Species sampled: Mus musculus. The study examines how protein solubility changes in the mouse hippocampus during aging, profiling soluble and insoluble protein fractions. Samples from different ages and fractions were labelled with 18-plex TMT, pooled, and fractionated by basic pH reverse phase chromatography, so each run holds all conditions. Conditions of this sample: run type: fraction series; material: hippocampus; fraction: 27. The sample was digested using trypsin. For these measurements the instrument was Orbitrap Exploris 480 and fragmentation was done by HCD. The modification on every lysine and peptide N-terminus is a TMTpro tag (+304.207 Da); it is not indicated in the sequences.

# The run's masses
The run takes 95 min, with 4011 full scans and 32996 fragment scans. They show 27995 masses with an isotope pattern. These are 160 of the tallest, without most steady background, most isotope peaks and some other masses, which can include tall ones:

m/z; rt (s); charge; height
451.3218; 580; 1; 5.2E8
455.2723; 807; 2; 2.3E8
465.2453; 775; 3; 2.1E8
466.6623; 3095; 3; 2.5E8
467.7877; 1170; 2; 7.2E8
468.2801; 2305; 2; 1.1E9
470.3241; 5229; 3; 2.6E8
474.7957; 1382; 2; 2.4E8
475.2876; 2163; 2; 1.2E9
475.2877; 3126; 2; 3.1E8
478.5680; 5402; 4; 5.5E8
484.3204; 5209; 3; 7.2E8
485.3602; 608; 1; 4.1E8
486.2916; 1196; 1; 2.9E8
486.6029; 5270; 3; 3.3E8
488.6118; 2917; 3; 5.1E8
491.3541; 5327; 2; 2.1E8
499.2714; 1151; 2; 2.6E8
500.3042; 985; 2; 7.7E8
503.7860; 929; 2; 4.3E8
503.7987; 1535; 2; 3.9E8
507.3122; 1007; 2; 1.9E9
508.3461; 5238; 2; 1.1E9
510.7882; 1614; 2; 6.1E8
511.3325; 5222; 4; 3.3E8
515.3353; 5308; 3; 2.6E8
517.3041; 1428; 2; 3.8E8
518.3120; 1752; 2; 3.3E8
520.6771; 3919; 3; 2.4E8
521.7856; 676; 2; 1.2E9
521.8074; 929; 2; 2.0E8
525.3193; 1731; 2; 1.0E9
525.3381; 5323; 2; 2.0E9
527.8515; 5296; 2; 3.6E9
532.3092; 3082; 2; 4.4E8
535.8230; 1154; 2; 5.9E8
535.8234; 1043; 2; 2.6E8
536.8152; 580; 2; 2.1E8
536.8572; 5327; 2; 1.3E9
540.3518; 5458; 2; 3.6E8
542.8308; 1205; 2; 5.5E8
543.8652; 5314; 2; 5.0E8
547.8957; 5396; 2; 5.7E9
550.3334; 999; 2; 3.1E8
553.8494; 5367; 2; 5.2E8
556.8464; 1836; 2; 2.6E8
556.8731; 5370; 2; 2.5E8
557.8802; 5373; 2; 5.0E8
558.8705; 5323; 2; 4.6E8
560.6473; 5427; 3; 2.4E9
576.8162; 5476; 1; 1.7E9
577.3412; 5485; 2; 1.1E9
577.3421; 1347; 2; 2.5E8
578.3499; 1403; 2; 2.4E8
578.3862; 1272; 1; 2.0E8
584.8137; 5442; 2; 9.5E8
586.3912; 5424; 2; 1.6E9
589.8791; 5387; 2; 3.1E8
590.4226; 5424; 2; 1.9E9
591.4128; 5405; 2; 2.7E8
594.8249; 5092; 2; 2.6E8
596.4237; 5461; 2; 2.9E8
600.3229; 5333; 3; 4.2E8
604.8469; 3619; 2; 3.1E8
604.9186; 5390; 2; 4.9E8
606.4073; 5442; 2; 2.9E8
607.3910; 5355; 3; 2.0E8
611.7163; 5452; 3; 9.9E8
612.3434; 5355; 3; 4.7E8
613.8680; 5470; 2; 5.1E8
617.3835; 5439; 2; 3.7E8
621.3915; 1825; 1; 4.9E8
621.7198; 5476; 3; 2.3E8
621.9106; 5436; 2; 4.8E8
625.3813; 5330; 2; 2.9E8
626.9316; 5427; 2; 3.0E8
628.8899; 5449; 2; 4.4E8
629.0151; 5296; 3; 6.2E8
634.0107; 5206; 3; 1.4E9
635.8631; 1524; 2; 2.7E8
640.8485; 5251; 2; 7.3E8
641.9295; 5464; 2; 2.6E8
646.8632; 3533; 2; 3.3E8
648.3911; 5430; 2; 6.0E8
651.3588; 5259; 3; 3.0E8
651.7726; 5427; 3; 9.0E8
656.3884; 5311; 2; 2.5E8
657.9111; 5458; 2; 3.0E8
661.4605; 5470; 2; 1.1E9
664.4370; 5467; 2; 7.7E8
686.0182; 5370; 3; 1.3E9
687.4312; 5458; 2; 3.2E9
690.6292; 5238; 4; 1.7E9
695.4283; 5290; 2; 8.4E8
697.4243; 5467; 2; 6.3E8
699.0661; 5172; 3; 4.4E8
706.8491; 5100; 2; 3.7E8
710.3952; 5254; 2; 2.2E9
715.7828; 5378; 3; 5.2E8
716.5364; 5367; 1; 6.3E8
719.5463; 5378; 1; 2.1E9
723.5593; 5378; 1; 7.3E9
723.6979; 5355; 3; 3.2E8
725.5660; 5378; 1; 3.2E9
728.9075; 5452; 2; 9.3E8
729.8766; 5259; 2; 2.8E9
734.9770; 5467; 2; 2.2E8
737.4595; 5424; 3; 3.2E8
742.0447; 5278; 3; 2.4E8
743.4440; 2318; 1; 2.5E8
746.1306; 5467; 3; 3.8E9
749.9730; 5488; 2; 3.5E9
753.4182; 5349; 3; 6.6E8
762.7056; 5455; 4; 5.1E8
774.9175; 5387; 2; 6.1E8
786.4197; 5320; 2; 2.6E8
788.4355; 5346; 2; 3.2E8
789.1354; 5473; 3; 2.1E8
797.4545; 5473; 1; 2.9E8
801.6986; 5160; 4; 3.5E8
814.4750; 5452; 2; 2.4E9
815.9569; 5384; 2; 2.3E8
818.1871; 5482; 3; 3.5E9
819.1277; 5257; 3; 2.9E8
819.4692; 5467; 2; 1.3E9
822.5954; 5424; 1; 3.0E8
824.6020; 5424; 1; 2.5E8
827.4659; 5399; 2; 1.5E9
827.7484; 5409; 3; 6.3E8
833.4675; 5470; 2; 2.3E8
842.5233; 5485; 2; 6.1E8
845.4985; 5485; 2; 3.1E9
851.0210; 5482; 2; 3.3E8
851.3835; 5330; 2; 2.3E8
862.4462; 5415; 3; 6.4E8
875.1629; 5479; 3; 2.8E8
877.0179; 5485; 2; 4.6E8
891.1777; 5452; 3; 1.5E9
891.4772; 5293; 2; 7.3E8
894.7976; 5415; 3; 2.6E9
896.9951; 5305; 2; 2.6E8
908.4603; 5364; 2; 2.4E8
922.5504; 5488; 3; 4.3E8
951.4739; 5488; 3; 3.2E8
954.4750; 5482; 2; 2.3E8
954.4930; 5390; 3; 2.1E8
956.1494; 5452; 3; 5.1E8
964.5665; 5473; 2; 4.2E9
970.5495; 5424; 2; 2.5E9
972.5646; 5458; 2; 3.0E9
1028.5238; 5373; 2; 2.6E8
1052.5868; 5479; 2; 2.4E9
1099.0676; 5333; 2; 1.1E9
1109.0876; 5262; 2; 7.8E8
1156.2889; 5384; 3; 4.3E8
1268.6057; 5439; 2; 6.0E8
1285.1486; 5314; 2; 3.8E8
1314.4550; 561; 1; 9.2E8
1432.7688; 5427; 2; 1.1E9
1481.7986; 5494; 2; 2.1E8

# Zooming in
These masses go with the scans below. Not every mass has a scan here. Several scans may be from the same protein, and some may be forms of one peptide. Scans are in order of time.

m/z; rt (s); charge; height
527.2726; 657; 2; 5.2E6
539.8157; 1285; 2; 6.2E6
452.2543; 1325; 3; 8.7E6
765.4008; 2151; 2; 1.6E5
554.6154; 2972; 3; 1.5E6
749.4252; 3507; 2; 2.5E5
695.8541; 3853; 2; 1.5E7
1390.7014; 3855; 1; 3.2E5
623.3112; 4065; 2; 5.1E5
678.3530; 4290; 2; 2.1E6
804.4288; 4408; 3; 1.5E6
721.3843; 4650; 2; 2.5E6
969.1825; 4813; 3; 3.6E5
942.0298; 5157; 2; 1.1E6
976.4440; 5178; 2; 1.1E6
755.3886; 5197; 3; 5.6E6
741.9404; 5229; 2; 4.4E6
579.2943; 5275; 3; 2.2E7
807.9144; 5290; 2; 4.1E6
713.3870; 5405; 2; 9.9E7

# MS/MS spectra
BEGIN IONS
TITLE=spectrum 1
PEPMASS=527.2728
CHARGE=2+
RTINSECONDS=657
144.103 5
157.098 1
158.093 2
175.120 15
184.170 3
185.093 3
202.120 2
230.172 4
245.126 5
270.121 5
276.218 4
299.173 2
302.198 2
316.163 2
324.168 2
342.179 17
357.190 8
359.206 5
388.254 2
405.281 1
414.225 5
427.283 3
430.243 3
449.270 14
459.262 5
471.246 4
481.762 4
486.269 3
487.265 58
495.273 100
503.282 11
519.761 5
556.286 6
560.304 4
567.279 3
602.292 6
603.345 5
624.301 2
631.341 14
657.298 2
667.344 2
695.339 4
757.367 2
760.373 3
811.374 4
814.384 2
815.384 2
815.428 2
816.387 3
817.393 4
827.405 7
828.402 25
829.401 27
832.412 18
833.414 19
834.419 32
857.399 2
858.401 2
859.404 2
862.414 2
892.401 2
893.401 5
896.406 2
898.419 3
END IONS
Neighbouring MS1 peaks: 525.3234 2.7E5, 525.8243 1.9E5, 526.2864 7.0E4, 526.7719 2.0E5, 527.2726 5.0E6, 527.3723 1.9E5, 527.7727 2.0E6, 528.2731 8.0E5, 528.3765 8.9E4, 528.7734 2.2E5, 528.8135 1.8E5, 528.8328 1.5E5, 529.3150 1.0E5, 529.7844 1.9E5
Shortlist: {"M[Oxidation]DGAPSR": "almost certain"}
Annotated peaks: y(1) (175.120); y(3) (359.206); y(4) (430.243); y(5) (487.265); y(6) (602.292); b(2) (567.279); b(3) (624.301); b(4) (695.339); y(1)-NH3 (158.093); y(2)-NH3 (245.126); y(3)-NH3 (342.179); b(2)-CH4SO (503.282); b(3)-CH4SO (560.304); b(4)-CH4SO (631.341); b(6)-CH4SO (815.428); a(4) (667.344); precursor-CH4SO++ (495.273)

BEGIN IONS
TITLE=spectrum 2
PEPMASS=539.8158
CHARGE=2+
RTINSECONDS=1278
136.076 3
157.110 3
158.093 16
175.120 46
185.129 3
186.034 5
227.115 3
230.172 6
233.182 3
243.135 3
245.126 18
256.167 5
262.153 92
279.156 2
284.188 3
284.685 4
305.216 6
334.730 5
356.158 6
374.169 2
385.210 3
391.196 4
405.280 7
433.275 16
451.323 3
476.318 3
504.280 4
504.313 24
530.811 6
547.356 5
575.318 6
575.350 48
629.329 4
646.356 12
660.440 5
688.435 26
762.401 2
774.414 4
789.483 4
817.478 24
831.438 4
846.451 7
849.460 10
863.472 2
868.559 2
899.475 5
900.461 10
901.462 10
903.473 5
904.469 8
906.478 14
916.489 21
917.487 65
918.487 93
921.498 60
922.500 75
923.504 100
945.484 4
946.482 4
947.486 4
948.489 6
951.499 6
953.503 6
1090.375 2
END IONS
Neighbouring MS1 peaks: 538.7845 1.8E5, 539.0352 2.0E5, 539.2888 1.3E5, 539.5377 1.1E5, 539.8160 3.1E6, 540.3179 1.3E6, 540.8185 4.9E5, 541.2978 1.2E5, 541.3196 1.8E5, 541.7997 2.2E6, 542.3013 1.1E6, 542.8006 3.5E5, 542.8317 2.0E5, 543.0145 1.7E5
Shortlist: {"QAALESR": "almost certain"}
Annotated peaks: y(1) (175.120); y(2) (262.153); y(3) (391.196); y(4) (504.280); y(5) (575.318); y(6) (646.356); b(1) (433.275); b(2) (504.313); b(3) (575.350); b(4) (688.435); b(5) (817.478); y(1)-H2O (157.110); y(1)-NH3 (158.093); y(2)-NH3 (245.126); y(3)-NH3 (374.169); y(5)-H2O++ (279.156); y(6)-NH3 (629.329); a(1) (405.280); a(2) (476.318); a(3) (547.356); a(4) (660.440); a(5) (789.483); precursor-H2O++ (530.811); AAL internal (256.167); AALE internal (385.210); whole tag (305.216)

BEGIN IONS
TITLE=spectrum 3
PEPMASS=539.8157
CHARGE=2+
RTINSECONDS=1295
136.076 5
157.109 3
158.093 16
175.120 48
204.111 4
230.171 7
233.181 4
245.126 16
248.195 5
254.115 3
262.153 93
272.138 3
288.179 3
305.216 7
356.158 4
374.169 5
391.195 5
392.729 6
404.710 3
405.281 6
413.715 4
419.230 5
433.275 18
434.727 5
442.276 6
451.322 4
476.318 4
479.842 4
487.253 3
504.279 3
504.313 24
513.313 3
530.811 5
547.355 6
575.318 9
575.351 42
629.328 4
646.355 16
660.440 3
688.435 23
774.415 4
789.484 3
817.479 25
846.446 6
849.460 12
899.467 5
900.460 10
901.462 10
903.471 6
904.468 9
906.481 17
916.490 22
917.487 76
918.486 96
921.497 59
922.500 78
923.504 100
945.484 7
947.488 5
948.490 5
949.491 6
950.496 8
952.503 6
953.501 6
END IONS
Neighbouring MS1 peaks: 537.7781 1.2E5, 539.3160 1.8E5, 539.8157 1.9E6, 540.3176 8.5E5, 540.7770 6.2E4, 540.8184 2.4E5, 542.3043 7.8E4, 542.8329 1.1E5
The same precursor as scan 2 and at about the same time. Recurring here: that scan's b(4), b(5), y(1), y(2), y(3), y(4), y(5) and y(6).
Shortlist: {"QAALESR": "almost certain"}
Annotated peaks: y(1) (175.120); y(2) (262.153); y(3) (391.195); y(4) (504.279); y(5) (575.318); y(6) (646.355); b(1) (433.275); b(2) (504.313); b(3) (575.351); b(4) (688.435); b(5) (817.479); y(1)-H2O (157.109); y(1)-NH3 (158.093); y(2)-NH3 (245.126); y(3)-NH3 (374.169); y(4)-NH3 (487.253); y(6)-NH3 (629.328); a(1) (405.281); a(2) (476.318); a(3) (547.355); a(4) (660.440); a(5) (789.484); precursor-H2O++ (530.811); whole tag (305.216)

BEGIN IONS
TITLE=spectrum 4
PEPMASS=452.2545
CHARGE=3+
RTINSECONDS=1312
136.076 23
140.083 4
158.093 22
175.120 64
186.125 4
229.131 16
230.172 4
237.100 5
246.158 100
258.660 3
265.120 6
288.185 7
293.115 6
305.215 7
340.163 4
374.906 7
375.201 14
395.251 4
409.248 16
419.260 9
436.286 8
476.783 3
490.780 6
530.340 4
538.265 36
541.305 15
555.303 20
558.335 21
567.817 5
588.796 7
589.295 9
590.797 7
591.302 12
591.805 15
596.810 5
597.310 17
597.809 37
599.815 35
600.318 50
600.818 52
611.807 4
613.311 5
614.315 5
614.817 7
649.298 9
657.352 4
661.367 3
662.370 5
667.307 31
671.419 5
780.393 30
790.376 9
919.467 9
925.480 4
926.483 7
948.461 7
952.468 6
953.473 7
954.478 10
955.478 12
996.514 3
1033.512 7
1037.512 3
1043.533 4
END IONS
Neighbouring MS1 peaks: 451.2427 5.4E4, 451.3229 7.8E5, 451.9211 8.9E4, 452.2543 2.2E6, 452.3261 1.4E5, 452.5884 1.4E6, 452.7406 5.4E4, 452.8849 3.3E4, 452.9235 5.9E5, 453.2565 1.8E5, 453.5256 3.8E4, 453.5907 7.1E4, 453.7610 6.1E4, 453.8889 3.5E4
Shortlist: {"NRLEYEAR": "almost certain"}
Annotated peaks: y(1) (175.120); y(2) (246.158); y(3) (375.201); y(4) (538.265); y(5) (667.307); y(6) (780.393); b(1) (419.260); b(2)++ (288.185); b(4)++ (409.248); b(5)++ (490.780); b(6)++ (555.303); y(1)-NH3 (158.093); y(2)-NH3 (229.131); y(5)-H2O (649.298); y(7)-NH3 (919.467); b(2)-NH3 (558.335); b(3)-NH3 (671.419); EY-CO internal (265.120); EY internal (293.115); immonium Y (136.076); whole tag (305.215)

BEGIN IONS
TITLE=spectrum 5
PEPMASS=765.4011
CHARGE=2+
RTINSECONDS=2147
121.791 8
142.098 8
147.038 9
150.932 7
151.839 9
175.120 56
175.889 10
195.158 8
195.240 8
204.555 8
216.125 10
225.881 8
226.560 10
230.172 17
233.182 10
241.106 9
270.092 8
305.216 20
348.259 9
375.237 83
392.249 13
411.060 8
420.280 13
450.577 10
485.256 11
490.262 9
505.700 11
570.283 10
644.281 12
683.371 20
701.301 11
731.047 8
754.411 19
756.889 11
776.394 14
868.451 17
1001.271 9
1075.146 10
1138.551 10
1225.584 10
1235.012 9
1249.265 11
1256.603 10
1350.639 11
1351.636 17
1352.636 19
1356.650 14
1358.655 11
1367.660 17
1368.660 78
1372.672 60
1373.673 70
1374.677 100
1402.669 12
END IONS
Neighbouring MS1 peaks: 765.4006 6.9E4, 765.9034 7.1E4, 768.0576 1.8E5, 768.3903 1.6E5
Shortlist: {"SYQANTADTVR": "almost certain"}
Annotated peaks: y(1) (175.120); y(3) (375.237); y(4) (490.262); y(7) (776.394); y(10) (1138.551); b(1) (392.249); b(3) (683.371); b(4) (754.411); b(5) (868.451); b(9) (1256.603); precursor-NH3++ (756.889); whole tag (305.216)

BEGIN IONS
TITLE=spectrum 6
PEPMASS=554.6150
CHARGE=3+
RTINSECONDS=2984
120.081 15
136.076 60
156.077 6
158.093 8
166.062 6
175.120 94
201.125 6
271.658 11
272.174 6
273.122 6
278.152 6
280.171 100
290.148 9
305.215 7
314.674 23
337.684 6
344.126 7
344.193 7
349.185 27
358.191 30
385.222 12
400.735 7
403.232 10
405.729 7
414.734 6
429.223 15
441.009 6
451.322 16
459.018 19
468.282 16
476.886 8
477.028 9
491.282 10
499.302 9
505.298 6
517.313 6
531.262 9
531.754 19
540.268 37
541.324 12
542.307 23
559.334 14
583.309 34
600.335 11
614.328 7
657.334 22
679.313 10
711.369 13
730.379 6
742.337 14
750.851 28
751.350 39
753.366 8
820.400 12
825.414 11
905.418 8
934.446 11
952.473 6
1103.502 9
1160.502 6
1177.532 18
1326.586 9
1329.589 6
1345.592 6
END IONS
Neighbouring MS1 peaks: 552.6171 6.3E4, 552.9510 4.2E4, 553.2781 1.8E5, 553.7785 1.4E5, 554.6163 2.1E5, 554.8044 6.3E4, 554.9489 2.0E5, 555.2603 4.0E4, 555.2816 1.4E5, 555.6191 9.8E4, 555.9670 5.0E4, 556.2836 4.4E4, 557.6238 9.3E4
Shortlist: {"YDQNYDIRDR": "almost certain"}
Annotated peaks: y(1) (175.120); y(2) (290.148); y(4) (559.334); y(4)++ (280.171); y(5)++ (337.684); y(8)++ (540.268); b(1) (468.282); b(2) (583.309); b(3) (711.369); b(4) (825.414); b(6) (1103.502); y(1)-NH3 (158.093); y(2)-NH3 (273.122); y(3)-NH3 (429.223); y(4)-H2O (541.324); y(4)-NH3 (542.307); y(4)-NH3++ (271.658); y(5)-NH3 (657.334); y(6)-NH3 (820.400); y(7)-NH3 (934.446); y(8)-H2O++ (531.262); y(8)-NH3++ (531.754); y(9)-NH3 (1177.532); DIR internal (385.222); immonium Y (136.076); whole tag (305.215)

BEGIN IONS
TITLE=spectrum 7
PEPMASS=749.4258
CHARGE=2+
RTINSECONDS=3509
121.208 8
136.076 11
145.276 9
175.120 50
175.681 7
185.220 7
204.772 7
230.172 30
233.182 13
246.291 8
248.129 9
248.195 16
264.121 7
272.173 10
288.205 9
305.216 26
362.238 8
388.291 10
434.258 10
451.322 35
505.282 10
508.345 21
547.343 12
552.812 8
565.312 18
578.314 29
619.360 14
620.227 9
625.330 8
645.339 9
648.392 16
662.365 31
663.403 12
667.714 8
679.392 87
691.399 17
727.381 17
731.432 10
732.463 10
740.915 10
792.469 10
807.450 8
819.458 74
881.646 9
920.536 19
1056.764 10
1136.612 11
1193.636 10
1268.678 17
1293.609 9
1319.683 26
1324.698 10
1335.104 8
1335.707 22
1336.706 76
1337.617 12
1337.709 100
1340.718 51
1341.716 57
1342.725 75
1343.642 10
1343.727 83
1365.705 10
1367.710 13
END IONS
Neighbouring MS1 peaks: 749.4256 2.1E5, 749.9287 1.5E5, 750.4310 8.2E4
Shortlist: {"GSEIQPPPVNR": "almost certain"}
Annotated peaks: y(1) (175.120); y(6) (679.392); y(7) (807.450); y(8) (920.536); y(10) (1136.612); b(1) (362.238); b(3) (578.314); b(4) (691.399); b(5) (819.458); y(5)-NH3 (565.312); y(6)-NH3 (662.365); a(4) (663.403); precursor-NH3++ (740.915); PPPVN internal (505.282); whole tag (305.216)

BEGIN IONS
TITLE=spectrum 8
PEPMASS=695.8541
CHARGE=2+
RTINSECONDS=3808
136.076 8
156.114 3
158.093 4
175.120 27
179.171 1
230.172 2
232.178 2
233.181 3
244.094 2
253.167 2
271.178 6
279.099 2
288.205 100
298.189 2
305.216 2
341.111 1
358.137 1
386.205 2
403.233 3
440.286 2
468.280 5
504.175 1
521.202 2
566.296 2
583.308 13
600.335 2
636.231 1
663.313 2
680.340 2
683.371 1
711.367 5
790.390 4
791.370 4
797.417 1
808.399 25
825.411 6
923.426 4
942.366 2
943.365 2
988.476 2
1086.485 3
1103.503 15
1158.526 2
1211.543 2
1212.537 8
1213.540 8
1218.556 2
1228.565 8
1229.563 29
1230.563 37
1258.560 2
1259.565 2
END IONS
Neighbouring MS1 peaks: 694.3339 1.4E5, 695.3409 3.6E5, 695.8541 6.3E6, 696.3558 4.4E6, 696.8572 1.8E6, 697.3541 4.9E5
Against scan 6, the neutral mass is about 271.13 Da lighter. Recurring here: scan 6's b(1), b(2), b(3), b(4), b(6) and y(1). Moved by the same mass: scan 6's y(4) to 288.205 (y(2) here).
Shortlist: {"YDQNYDIR": "almost certain"}
Annotated peaks: y(1) (175.120); y(2) (288.205); y(3) (403.233); y(4) (566.296); y(5) (680.340); y(6) (808.399); y(7) (923.426); b(1) (468.280); b(2) (583.308); b(3) (711.367); b(4) (825.411); b(5) (988.476); b(6) (1103.503); y(1)-NH3 (158.093); y(2)-NH3 (271.178); y(3)-NH3 (386.205); y(5)-NH3 (663.313); y(6)-H2O (790.390); y(6)-NH3 (791.370); b(6)-NH3 (1086.485); a(1) (440.286); a(3) (683.371); a(4) (797.417); DQ internal (244.094); YD internal (279.099); DQN internal (358.137); DQNY internal (521.202); immonium Y (136.076); whole tag (305.216)

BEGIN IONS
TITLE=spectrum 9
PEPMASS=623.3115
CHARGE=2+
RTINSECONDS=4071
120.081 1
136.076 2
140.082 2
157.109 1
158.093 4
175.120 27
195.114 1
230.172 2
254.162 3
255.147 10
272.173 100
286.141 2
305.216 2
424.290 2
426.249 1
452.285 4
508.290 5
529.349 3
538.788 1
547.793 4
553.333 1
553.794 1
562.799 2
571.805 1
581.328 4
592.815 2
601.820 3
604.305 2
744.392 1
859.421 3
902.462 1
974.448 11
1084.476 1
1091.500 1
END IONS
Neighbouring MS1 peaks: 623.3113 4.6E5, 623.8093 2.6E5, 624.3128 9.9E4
Shortlist: {"FEYDDPR": "almost certain"}
Annotated peaks: y(1) (175.120); y(2) (272.173); b(1) (452.285); b(2) (581.328); b(3) (744.392); b(4) (859.421); b(5) (974.448); y(1)-H2O (157.109); y(1)-NH3 (158.093); y(2)-H2O (254.162); y(2)-NH3 (255.147); a(1) (424.290); a(2) (553.333); immonium F (120.081); immonium Y (136.076); whole tag (305.216)

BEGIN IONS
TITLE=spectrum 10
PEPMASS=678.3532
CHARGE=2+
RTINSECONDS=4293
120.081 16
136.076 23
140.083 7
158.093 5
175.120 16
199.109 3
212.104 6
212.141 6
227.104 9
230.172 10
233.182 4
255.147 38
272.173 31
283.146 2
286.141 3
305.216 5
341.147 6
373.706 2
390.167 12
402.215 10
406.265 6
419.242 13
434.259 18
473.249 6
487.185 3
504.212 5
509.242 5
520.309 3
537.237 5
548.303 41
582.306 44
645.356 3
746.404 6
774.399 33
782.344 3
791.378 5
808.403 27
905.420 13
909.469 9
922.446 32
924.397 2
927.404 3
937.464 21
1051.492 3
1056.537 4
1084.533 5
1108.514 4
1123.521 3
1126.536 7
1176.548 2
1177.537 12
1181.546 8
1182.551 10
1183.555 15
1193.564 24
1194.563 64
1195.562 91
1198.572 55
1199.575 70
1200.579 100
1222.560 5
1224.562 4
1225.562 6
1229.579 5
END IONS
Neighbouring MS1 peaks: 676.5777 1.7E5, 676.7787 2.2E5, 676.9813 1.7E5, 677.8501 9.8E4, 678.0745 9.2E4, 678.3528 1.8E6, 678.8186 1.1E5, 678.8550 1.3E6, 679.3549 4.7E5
Shortlist: {"ENPEYFPR": "almost certain"}
Annotated peaks: y(1) (175.120); y(2) (272.173); y(3) (419.242); y(4) (582.306); y(6) (808.403); y(7) (922.446); b(1) (434.259); b(2) (548.303); b(3) (645.356); b(4) (774.399); b(5) (937.464); b(6) (1084.533); y(1)-NH3 (158.093); y(2)-NH3 (255.147); y(3)-NH3 (402.215); y(4)-NH3++ (283.146); y(6)-NH3 (791.378); y(7)-NH3 (905.420); a(1) (406.265); a(2) (520.309); a(4) (746.404); a(5) (909.469); a(6) (1056.537); NPE internal (341.147); PEY internal (390.167); NPEY internal (504.212); PEYF internal (537.237); immonium F (120.081); immonium Y (136.076); whole tag (305.216)

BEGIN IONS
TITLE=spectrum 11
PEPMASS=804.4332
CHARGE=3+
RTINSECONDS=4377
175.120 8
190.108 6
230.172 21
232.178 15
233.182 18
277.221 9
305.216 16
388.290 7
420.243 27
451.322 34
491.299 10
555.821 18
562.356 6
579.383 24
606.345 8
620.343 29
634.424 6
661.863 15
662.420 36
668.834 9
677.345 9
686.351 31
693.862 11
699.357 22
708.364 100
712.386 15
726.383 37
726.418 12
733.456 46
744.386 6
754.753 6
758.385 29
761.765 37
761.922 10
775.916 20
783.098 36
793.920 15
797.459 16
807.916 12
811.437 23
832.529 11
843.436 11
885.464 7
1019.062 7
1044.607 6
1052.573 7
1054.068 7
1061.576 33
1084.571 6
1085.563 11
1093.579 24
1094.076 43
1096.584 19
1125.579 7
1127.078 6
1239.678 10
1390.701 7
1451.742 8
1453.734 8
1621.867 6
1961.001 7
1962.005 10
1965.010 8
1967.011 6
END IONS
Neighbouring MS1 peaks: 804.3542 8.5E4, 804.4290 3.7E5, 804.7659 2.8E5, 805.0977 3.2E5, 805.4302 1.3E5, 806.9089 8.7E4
Shortlist: {"DKEEEM[Oxidation]EVAM[Oxidation]QK": "almost certain"}
Annotated peaks: y(1) (451.322); y(2) (579.383); y(3) (726.418); y(4) (797.459); b(1) (420.243); b(3)++ (491.299); b(4)++ (555.821); b(5) (1239.678); b(5)++ (620.343); b(6)++ (693.862); b(7)++ (758.385); b(8)++ (807.916); b(9)++ (843.436); y(2)-NH3 (562.356); y(3)-CH4SO (662.420); y(4)-CH4SO (733.456); y(5)-CH4SO (832.529); b(9)-CH4SO (1621.867); precursor-CH4SO+++ (783.098); whole tag (305.216)

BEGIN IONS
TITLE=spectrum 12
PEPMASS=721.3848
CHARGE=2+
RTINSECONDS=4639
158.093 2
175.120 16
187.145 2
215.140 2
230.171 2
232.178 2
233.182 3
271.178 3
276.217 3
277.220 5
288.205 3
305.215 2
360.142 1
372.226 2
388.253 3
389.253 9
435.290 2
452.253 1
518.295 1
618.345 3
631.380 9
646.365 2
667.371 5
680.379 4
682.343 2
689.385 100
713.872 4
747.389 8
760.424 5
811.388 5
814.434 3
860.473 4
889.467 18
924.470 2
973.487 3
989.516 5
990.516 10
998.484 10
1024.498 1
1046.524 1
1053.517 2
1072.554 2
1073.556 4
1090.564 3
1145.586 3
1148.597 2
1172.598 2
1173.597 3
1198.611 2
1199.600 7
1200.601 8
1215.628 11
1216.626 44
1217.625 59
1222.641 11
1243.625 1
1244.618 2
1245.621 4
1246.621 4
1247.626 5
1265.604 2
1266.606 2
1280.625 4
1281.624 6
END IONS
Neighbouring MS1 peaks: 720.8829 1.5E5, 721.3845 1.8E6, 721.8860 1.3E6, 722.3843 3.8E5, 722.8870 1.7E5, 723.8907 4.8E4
Shortlist: {"M[Oxidation]TEELETLR": "almost certain"}
Annotated peaks: y(1) (175.120); y(2) (288.205); y(3) (389.253); y(4) (518.295); y(5) (631.380); y(6) (760.424); y(7) (889.467); y(8) (990.516); b(1) (452.253); b(3) (682.343); b(4) (811.388); b(5) (924.470); b(6) (1053.517); y(1)-NH3 (158.093); y(2)-NH3 (271.178); y(3)-NH3 (372.226); y(8)-NH3 (973.487); b(3)-CH4SO (618.345); b(4)-CH4SO (747.389); b(5)-CH4SO (860.473); b(6)-CH4SO (989.516); b(7)-CH4SO (1090.564); precursor-CH4SO++ (689.385); TEE internal (360.142); whole tag (305.215)

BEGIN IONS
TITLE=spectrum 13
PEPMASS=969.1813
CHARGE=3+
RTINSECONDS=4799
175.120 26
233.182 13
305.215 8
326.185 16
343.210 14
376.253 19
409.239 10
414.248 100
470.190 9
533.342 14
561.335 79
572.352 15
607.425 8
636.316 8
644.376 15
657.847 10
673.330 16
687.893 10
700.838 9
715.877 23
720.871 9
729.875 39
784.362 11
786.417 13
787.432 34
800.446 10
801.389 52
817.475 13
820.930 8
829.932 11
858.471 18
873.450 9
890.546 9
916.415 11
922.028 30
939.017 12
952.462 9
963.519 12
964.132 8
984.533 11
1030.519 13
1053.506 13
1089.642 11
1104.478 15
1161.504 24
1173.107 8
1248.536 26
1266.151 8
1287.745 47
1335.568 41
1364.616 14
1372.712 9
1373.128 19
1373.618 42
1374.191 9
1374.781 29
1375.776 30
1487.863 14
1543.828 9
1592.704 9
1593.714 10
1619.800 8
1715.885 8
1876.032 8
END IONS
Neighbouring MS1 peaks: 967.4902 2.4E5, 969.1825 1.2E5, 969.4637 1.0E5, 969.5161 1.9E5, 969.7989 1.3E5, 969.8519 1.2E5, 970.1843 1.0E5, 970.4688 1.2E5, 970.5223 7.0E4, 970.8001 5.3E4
Shortlist: {"AGQPEAGDGTTEISPTGAAGPEKR": "almost certain"}
Annotated peaks: y(1) (175.120); y(2) (607.425); y(5) (890.546); y(8) (1089.642); y(10) (1287.745); y(10)++ (644.376); y(11) (1374.781); y(11)++ (687.893); y(12) (1487.863); y(16) (1876.032); y(21)++ (1173.107); b(1) (376.253); b(3) (561.335); b(5) (787.432); b(6) (858.471); b(8) (1030.519); y(13)-NH3++ (800.446); a(3) (533.342); PEAGD internal (470.190); whole tag (305.215); y(11) iso1 (1375.776)
Likely interfering peptide: RQPMPSPSEGSLSSGGMDQGSDAPAR (3+, m/z 969.47): y(3) (343.210); y(4) (414.248); y(7) (673.330); y(8) (801.389); b(4) (817.475); y(9) (916.415); y(11) (1104.478); y(12) (1161.504); y(13) (1248.536); y(14) (1335.568); y(17) (1592.704)

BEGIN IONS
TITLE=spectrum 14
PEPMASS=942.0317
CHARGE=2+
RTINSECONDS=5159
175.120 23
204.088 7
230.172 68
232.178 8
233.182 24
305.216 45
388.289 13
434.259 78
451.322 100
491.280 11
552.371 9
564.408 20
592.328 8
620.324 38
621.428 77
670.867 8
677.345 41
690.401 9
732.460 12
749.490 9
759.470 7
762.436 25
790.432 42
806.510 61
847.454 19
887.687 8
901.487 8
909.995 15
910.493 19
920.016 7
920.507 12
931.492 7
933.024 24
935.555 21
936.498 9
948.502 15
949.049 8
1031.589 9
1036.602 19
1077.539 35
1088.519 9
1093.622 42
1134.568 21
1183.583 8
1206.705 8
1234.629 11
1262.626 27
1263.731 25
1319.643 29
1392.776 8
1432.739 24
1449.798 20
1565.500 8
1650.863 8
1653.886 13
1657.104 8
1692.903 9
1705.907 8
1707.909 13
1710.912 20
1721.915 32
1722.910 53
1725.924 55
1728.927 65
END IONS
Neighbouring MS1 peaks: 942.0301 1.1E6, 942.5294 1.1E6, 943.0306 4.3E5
Shortlist: {"EGEGLGTEGQGIK": "almost certain"}
Annotated peaks: y(1) (451.322); y(2) (564.408); y(3) (621.428); y(4) (749.490); y(5) (806.510); y(6) (935.555); y(7) (1036.602); y(8) (1093.622); y(9) (1206.705); y(10) (1263.731); y(11) (1392.776); y(12) (1449.798); b(1) (434.259); b(2) (491.280); b(3) (620.324); b(4) (677.345); b(5) (790.432); b(6) (847.454); b(7) (948.502); b(8) (1077.539); b(9) (1134.568); b(10) (1262.626); b(11) (1319.643); b(12) (1432.739); y(4)-NH3 (732.460); a(3) (592.328); a(5) (762.436); a(7) (920.507); a(10) (1234.629); precursor-H2O++ (933.024); whole tag (305.216)

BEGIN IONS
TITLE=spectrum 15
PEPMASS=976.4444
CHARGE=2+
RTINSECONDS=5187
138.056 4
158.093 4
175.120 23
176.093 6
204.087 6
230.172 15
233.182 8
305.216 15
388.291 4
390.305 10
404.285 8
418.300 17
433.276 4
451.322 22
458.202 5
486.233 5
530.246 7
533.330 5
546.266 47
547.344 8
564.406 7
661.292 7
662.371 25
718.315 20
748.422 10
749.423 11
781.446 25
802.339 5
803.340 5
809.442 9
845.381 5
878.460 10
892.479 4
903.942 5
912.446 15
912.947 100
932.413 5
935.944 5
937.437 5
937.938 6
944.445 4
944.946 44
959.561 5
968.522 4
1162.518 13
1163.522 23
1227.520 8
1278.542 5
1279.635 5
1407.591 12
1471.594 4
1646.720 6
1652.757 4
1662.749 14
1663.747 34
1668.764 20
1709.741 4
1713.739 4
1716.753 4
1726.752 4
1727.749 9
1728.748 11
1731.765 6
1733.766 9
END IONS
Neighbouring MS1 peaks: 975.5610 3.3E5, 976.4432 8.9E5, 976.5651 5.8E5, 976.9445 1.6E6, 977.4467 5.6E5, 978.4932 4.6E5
Shortlist: {"LEDFM[Oxidation]STM[Oxidation]DANGER": "almost certain"}
Annotated peaks: y(1) (175.120); y(5) (546.266); y(6) (661.292); b(1) (418.300); b(2) (547.344); b(3) (662.371); b(4) (809.442); y(1)-NH3 (158.093); y(4)-NH3 (458.202); y(8)-CH4SO (845.381); y(9)-CH4SO (932.413); b(5)-CH4SO (892.479); a(1) (390.305); a(4) (781.446); precursor-CH4SO++ (944.445); whole tag (305.216)

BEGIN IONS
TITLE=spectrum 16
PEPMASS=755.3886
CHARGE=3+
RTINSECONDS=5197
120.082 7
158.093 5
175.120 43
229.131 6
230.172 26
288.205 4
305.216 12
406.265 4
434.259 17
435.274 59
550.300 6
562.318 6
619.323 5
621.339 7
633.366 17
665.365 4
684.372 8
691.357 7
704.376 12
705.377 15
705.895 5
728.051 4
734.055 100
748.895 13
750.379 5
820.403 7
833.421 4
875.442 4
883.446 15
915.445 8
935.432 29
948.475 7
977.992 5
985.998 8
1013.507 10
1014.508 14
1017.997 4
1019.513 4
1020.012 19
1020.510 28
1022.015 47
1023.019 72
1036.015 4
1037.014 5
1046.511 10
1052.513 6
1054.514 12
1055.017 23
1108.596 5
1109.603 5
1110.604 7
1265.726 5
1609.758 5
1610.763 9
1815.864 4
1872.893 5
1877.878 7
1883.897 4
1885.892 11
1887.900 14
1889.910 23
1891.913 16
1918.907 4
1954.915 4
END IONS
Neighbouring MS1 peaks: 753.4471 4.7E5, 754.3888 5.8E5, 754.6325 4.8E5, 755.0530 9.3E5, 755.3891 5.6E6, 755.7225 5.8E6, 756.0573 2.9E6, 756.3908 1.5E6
Shortlist: {"EQEEDKEM[Oxidation]ADFLR": "almost certain"}
Annotated peaks: y(1) (175.120); y(2) (288.205); y(3) (435.274); y(4) (550.300); y(5) (621.339); y(8)++ (665.365); b(1) (434.259); b(2) (562.318); b(3) (691.357); b(4) (820.403); b(5) (935.432); b(6)++ (684.372); b(7)++ (748.895); b(10)++ (915.445); y(1)-NH3 (158.093); y(6)-CH4SO (704.376); y(7)-CH4SO (833.421); y(8)-CH4SO (1265.726); y(8)-CH4SO++ (633.366); b(12)-NH3++ (1037.014); a(1) (406.265); precursor-CH4SO+++ (734.055); immonium F (120.082); whole tag (305.216)

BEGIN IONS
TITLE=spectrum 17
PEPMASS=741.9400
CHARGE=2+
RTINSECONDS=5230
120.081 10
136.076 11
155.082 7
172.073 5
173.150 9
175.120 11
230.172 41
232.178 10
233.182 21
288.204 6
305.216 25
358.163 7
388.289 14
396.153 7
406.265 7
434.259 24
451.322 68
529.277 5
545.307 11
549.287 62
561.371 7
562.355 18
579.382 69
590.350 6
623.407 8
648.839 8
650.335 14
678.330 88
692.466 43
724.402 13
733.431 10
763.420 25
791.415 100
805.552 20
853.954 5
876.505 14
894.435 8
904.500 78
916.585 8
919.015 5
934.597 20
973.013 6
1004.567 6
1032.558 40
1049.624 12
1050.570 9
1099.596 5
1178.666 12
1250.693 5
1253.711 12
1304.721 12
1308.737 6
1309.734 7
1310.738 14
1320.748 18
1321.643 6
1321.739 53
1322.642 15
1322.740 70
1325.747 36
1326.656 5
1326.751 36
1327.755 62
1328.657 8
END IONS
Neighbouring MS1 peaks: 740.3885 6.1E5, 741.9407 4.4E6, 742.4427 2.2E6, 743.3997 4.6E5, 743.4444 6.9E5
Shortlist: {"EDELIQK": "almost certain"}
Annotated peaks: y(1) (451.322); y(2) (579.382); y(3) (692.466); y(4) (805.552); y(5) (934.597); y(6) (1049.624); b(1) (434.259); b(2) (549.287); b(3) (678.330); b(4) (791.415); b(5) (904.500); b(6) (1032.558); y(2)-H2O (561.371); y(2)-NH3 (562.355); y(5)-H2O (916.585); a(1) (406.265); a(3) (650.335); a(4) (763.420); a(5) (876.505); a(6) (1004.567); precursor-NH3++ (733.431); DEL internal (358.163); whole tag (305.216)

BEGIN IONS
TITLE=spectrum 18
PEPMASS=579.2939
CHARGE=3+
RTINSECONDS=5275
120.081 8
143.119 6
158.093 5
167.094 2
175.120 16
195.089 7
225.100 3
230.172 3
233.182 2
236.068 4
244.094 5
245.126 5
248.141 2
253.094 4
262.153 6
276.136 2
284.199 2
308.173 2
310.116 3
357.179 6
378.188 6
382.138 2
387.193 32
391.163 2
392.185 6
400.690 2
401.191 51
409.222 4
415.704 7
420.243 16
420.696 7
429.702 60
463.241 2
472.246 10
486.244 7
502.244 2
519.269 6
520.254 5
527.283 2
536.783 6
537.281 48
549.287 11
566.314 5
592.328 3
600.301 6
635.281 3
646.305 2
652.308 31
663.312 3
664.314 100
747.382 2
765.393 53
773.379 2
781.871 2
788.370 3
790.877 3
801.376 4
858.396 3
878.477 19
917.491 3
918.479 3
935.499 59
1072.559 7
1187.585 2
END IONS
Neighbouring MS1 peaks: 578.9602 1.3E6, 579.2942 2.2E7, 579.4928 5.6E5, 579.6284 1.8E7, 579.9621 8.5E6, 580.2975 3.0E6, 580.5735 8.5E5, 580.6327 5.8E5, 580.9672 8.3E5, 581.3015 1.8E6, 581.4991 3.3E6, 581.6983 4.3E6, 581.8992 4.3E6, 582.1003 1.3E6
Shortlist: {"DEDHGILDQFSR": "almost certain"}
Annotated peaks: y(1) (175.120); y(2) (262.153); y(3) (409.222); y(4) (537.281); y(5) (652.308); y(6) (765.393); y(7) (878.477); y(8) (935.499); y(9) (1072.559); y(9)++ (536.783); y(10) (1187.585); b(1) (420.243); b(2) (549.287); b(3) (664.314); b(4) (801.376); b(4)++ (401.191); b(5) (858.396); b(5)++ (429.702); b(6)++ (486.244); b(8)++ (600.301); y(1)-NH3 (158.093); y(2)-NH3 (245.126); y(4)-H2O (519.269); y(4)-NH3 (520.254); y(5)-NH3 (635.281); y(6)-H2O (747.382); y(8)-H2O (917.491); y(8)-NH3 (918.479); b(3)-H2O (646.305); b(4)-H2O++ (392.185); b(5)-H2O++ (420.696); a(4) (773.379); HG-CO internal (167.094); HG internal (195.089); DH-CO internal (225.100); DQ internal (244.094); QF-CO internal (248.141); DH internal (253.094); QF internal (276.136); GIL internal (284.199); HGI internal (308.173); DHG internal (310.116); LDQ internal (357.179); EDH internal (382.138); DQF internal (391.163); immonium F (120.081)

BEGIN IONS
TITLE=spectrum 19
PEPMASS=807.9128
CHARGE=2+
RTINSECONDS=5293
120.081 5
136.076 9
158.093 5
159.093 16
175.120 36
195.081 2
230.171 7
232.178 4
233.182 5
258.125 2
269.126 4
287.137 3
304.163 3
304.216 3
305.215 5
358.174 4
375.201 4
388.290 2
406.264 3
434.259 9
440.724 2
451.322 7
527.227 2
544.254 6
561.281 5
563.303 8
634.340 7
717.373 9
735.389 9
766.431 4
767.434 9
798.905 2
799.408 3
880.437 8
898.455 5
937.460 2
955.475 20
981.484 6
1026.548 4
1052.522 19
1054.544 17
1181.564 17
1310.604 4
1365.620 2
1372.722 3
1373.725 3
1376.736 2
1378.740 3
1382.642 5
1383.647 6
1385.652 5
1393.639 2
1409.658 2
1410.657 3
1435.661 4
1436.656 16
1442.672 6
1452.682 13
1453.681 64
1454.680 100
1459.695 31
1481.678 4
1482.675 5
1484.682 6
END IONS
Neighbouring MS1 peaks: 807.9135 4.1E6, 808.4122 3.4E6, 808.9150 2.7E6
Shortlist: {"EEATYGVWAER": "almost certain"}
Annotated peaks: y(1) (175.120); y(2) (304.163); y(3) (375.201); y(4) (561.281); y(6) (717.373); y(7) (880.437); y(7)++ (440.724); y(8) (981.484); y(9) (1052.522); y(10) (1181.564); b(1) (434.259); b(2) (563.303); b(3) (634.340); b(4) (735.389); b(5) (898.455); b(6) (955.475); b(7) (1054.544); y(1)-NH3 (158.093); y(2)-NH3 (287.137); y(3)-NH3 (358.174); y(4)-NH3 (544.254); b(6)-H2O (937.460); a(1) (406.264); a(7) (1026.548); precursor-H2O++ (798.905); WA internal (258.125); immonium Y (136.076); immonium W (159.093); whole tag (305.215); precursor-H2O++ iso1 (799.408)

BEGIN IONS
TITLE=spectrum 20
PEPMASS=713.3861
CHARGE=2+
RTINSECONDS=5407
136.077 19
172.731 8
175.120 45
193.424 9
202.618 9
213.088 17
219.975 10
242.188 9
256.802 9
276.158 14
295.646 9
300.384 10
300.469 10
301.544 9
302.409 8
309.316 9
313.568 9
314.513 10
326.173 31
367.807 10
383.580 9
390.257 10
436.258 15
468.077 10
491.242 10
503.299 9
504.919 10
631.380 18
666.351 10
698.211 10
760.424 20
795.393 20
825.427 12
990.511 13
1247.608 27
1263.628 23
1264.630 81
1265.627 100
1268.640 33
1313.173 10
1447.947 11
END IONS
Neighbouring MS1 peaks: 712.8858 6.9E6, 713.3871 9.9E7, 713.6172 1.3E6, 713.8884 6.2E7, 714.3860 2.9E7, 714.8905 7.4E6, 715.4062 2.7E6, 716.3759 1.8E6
Against scan 12, the neutral mass is about 16.00 Da lighter. The peaks in common include that scan's y(1), y(5), y(6) and y(8). Moved by the same mass: that scan's b(1) to 436.258, b(3) to 666.351, b(4) to 795.393.
Shortlist: {"MTEELETLR": "highly likely"}
Annotated peaks: y(1) (175.120); y(5) (631.380); y(6) (760.424); y(8) (990.511); b(1) (436.258); b(3) (666.351); b(4) (795.393)

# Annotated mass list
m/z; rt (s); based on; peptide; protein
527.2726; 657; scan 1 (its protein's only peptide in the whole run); M[Oxidation]DGAPSR; Ptbp2 (rests on one peptide)
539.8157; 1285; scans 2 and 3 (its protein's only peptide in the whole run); QAALESR; Rbsn (rests on one peptide)
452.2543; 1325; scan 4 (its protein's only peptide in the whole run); NRLEYEAR; Pcyt2 (rests on one peptide)
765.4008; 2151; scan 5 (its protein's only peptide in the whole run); SYQANTADTVR; B4galnt1 (rests on one peptide)
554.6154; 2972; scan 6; YDQNYDIRDR; Ap3b2 (or a close relative)
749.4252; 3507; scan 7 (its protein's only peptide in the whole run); GSEIQPPPVNR; Gab2 (rests on one peptide)
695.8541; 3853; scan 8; YDQNYDIR; Ap3b2 (or a close relative)
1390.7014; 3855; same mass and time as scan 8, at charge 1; YDQNYDIR; Ap3b2 (or a close relative)
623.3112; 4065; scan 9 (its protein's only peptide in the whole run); FEYDDPR; Cyp2d22 (rests on one peptide)
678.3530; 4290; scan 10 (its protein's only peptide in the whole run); ENPEYFPR; Mief1 (rests on one peptide)
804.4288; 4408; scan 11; DKEEEM[Oxidation]EVAM[Oxidation]QK; Cdc42bpb
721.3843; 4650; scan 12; M[Oxidation]TEELETLR; Cdc42bpb
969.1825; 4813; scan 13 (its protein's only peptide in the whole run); AGQPEAGDGTTEISPTGAAGPEKR; Nop53 (rests on one peptide)
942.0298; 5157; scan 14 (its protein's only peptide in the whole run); EGEGLGTEGQGIK; Sugp1 (rests on one peptide)
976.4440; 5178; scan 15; LEDFM[Oxidation]STM[Oxidation]DANGER; Sptbn2
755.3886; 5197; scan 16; EQEEDKEM[Oxidation]ADFLR; Bmerb1
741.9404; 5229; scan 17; EDELIQK; Bmerb1
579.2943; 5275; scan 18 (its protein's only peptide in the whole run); DEDHGILDQFSR; Pakap (rests on one peptide)
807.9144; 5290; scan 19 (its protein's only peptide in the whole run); EEATYGVWAER; Tfip11 (rests on one peptide)
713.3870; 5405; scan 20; MTEELETLR; Cdc42bpb

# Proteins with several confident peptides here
- Scans 6 and 8: 2 peptides of AP-3 complex subunit beta-2 (Ap3b2, Q9JME5). These scans cover residues 569-578 of its 1082 residues. Each could also come from a close relative.
- Scans 11, 12 and 20: 2 peptides of Serine/threonine-protein kinase MRCK beta (Cdc42bpb, Q7TT50). These scans cover residues 600-611 and 842-850 of its 1713 residues.
- Scans 16 and 17: 2 peptides of bMERB domain-containing protein 1 (Bmerb1, Q8R1Y2). These scans cover residues 112-118 and 140-152 of its 203 residues.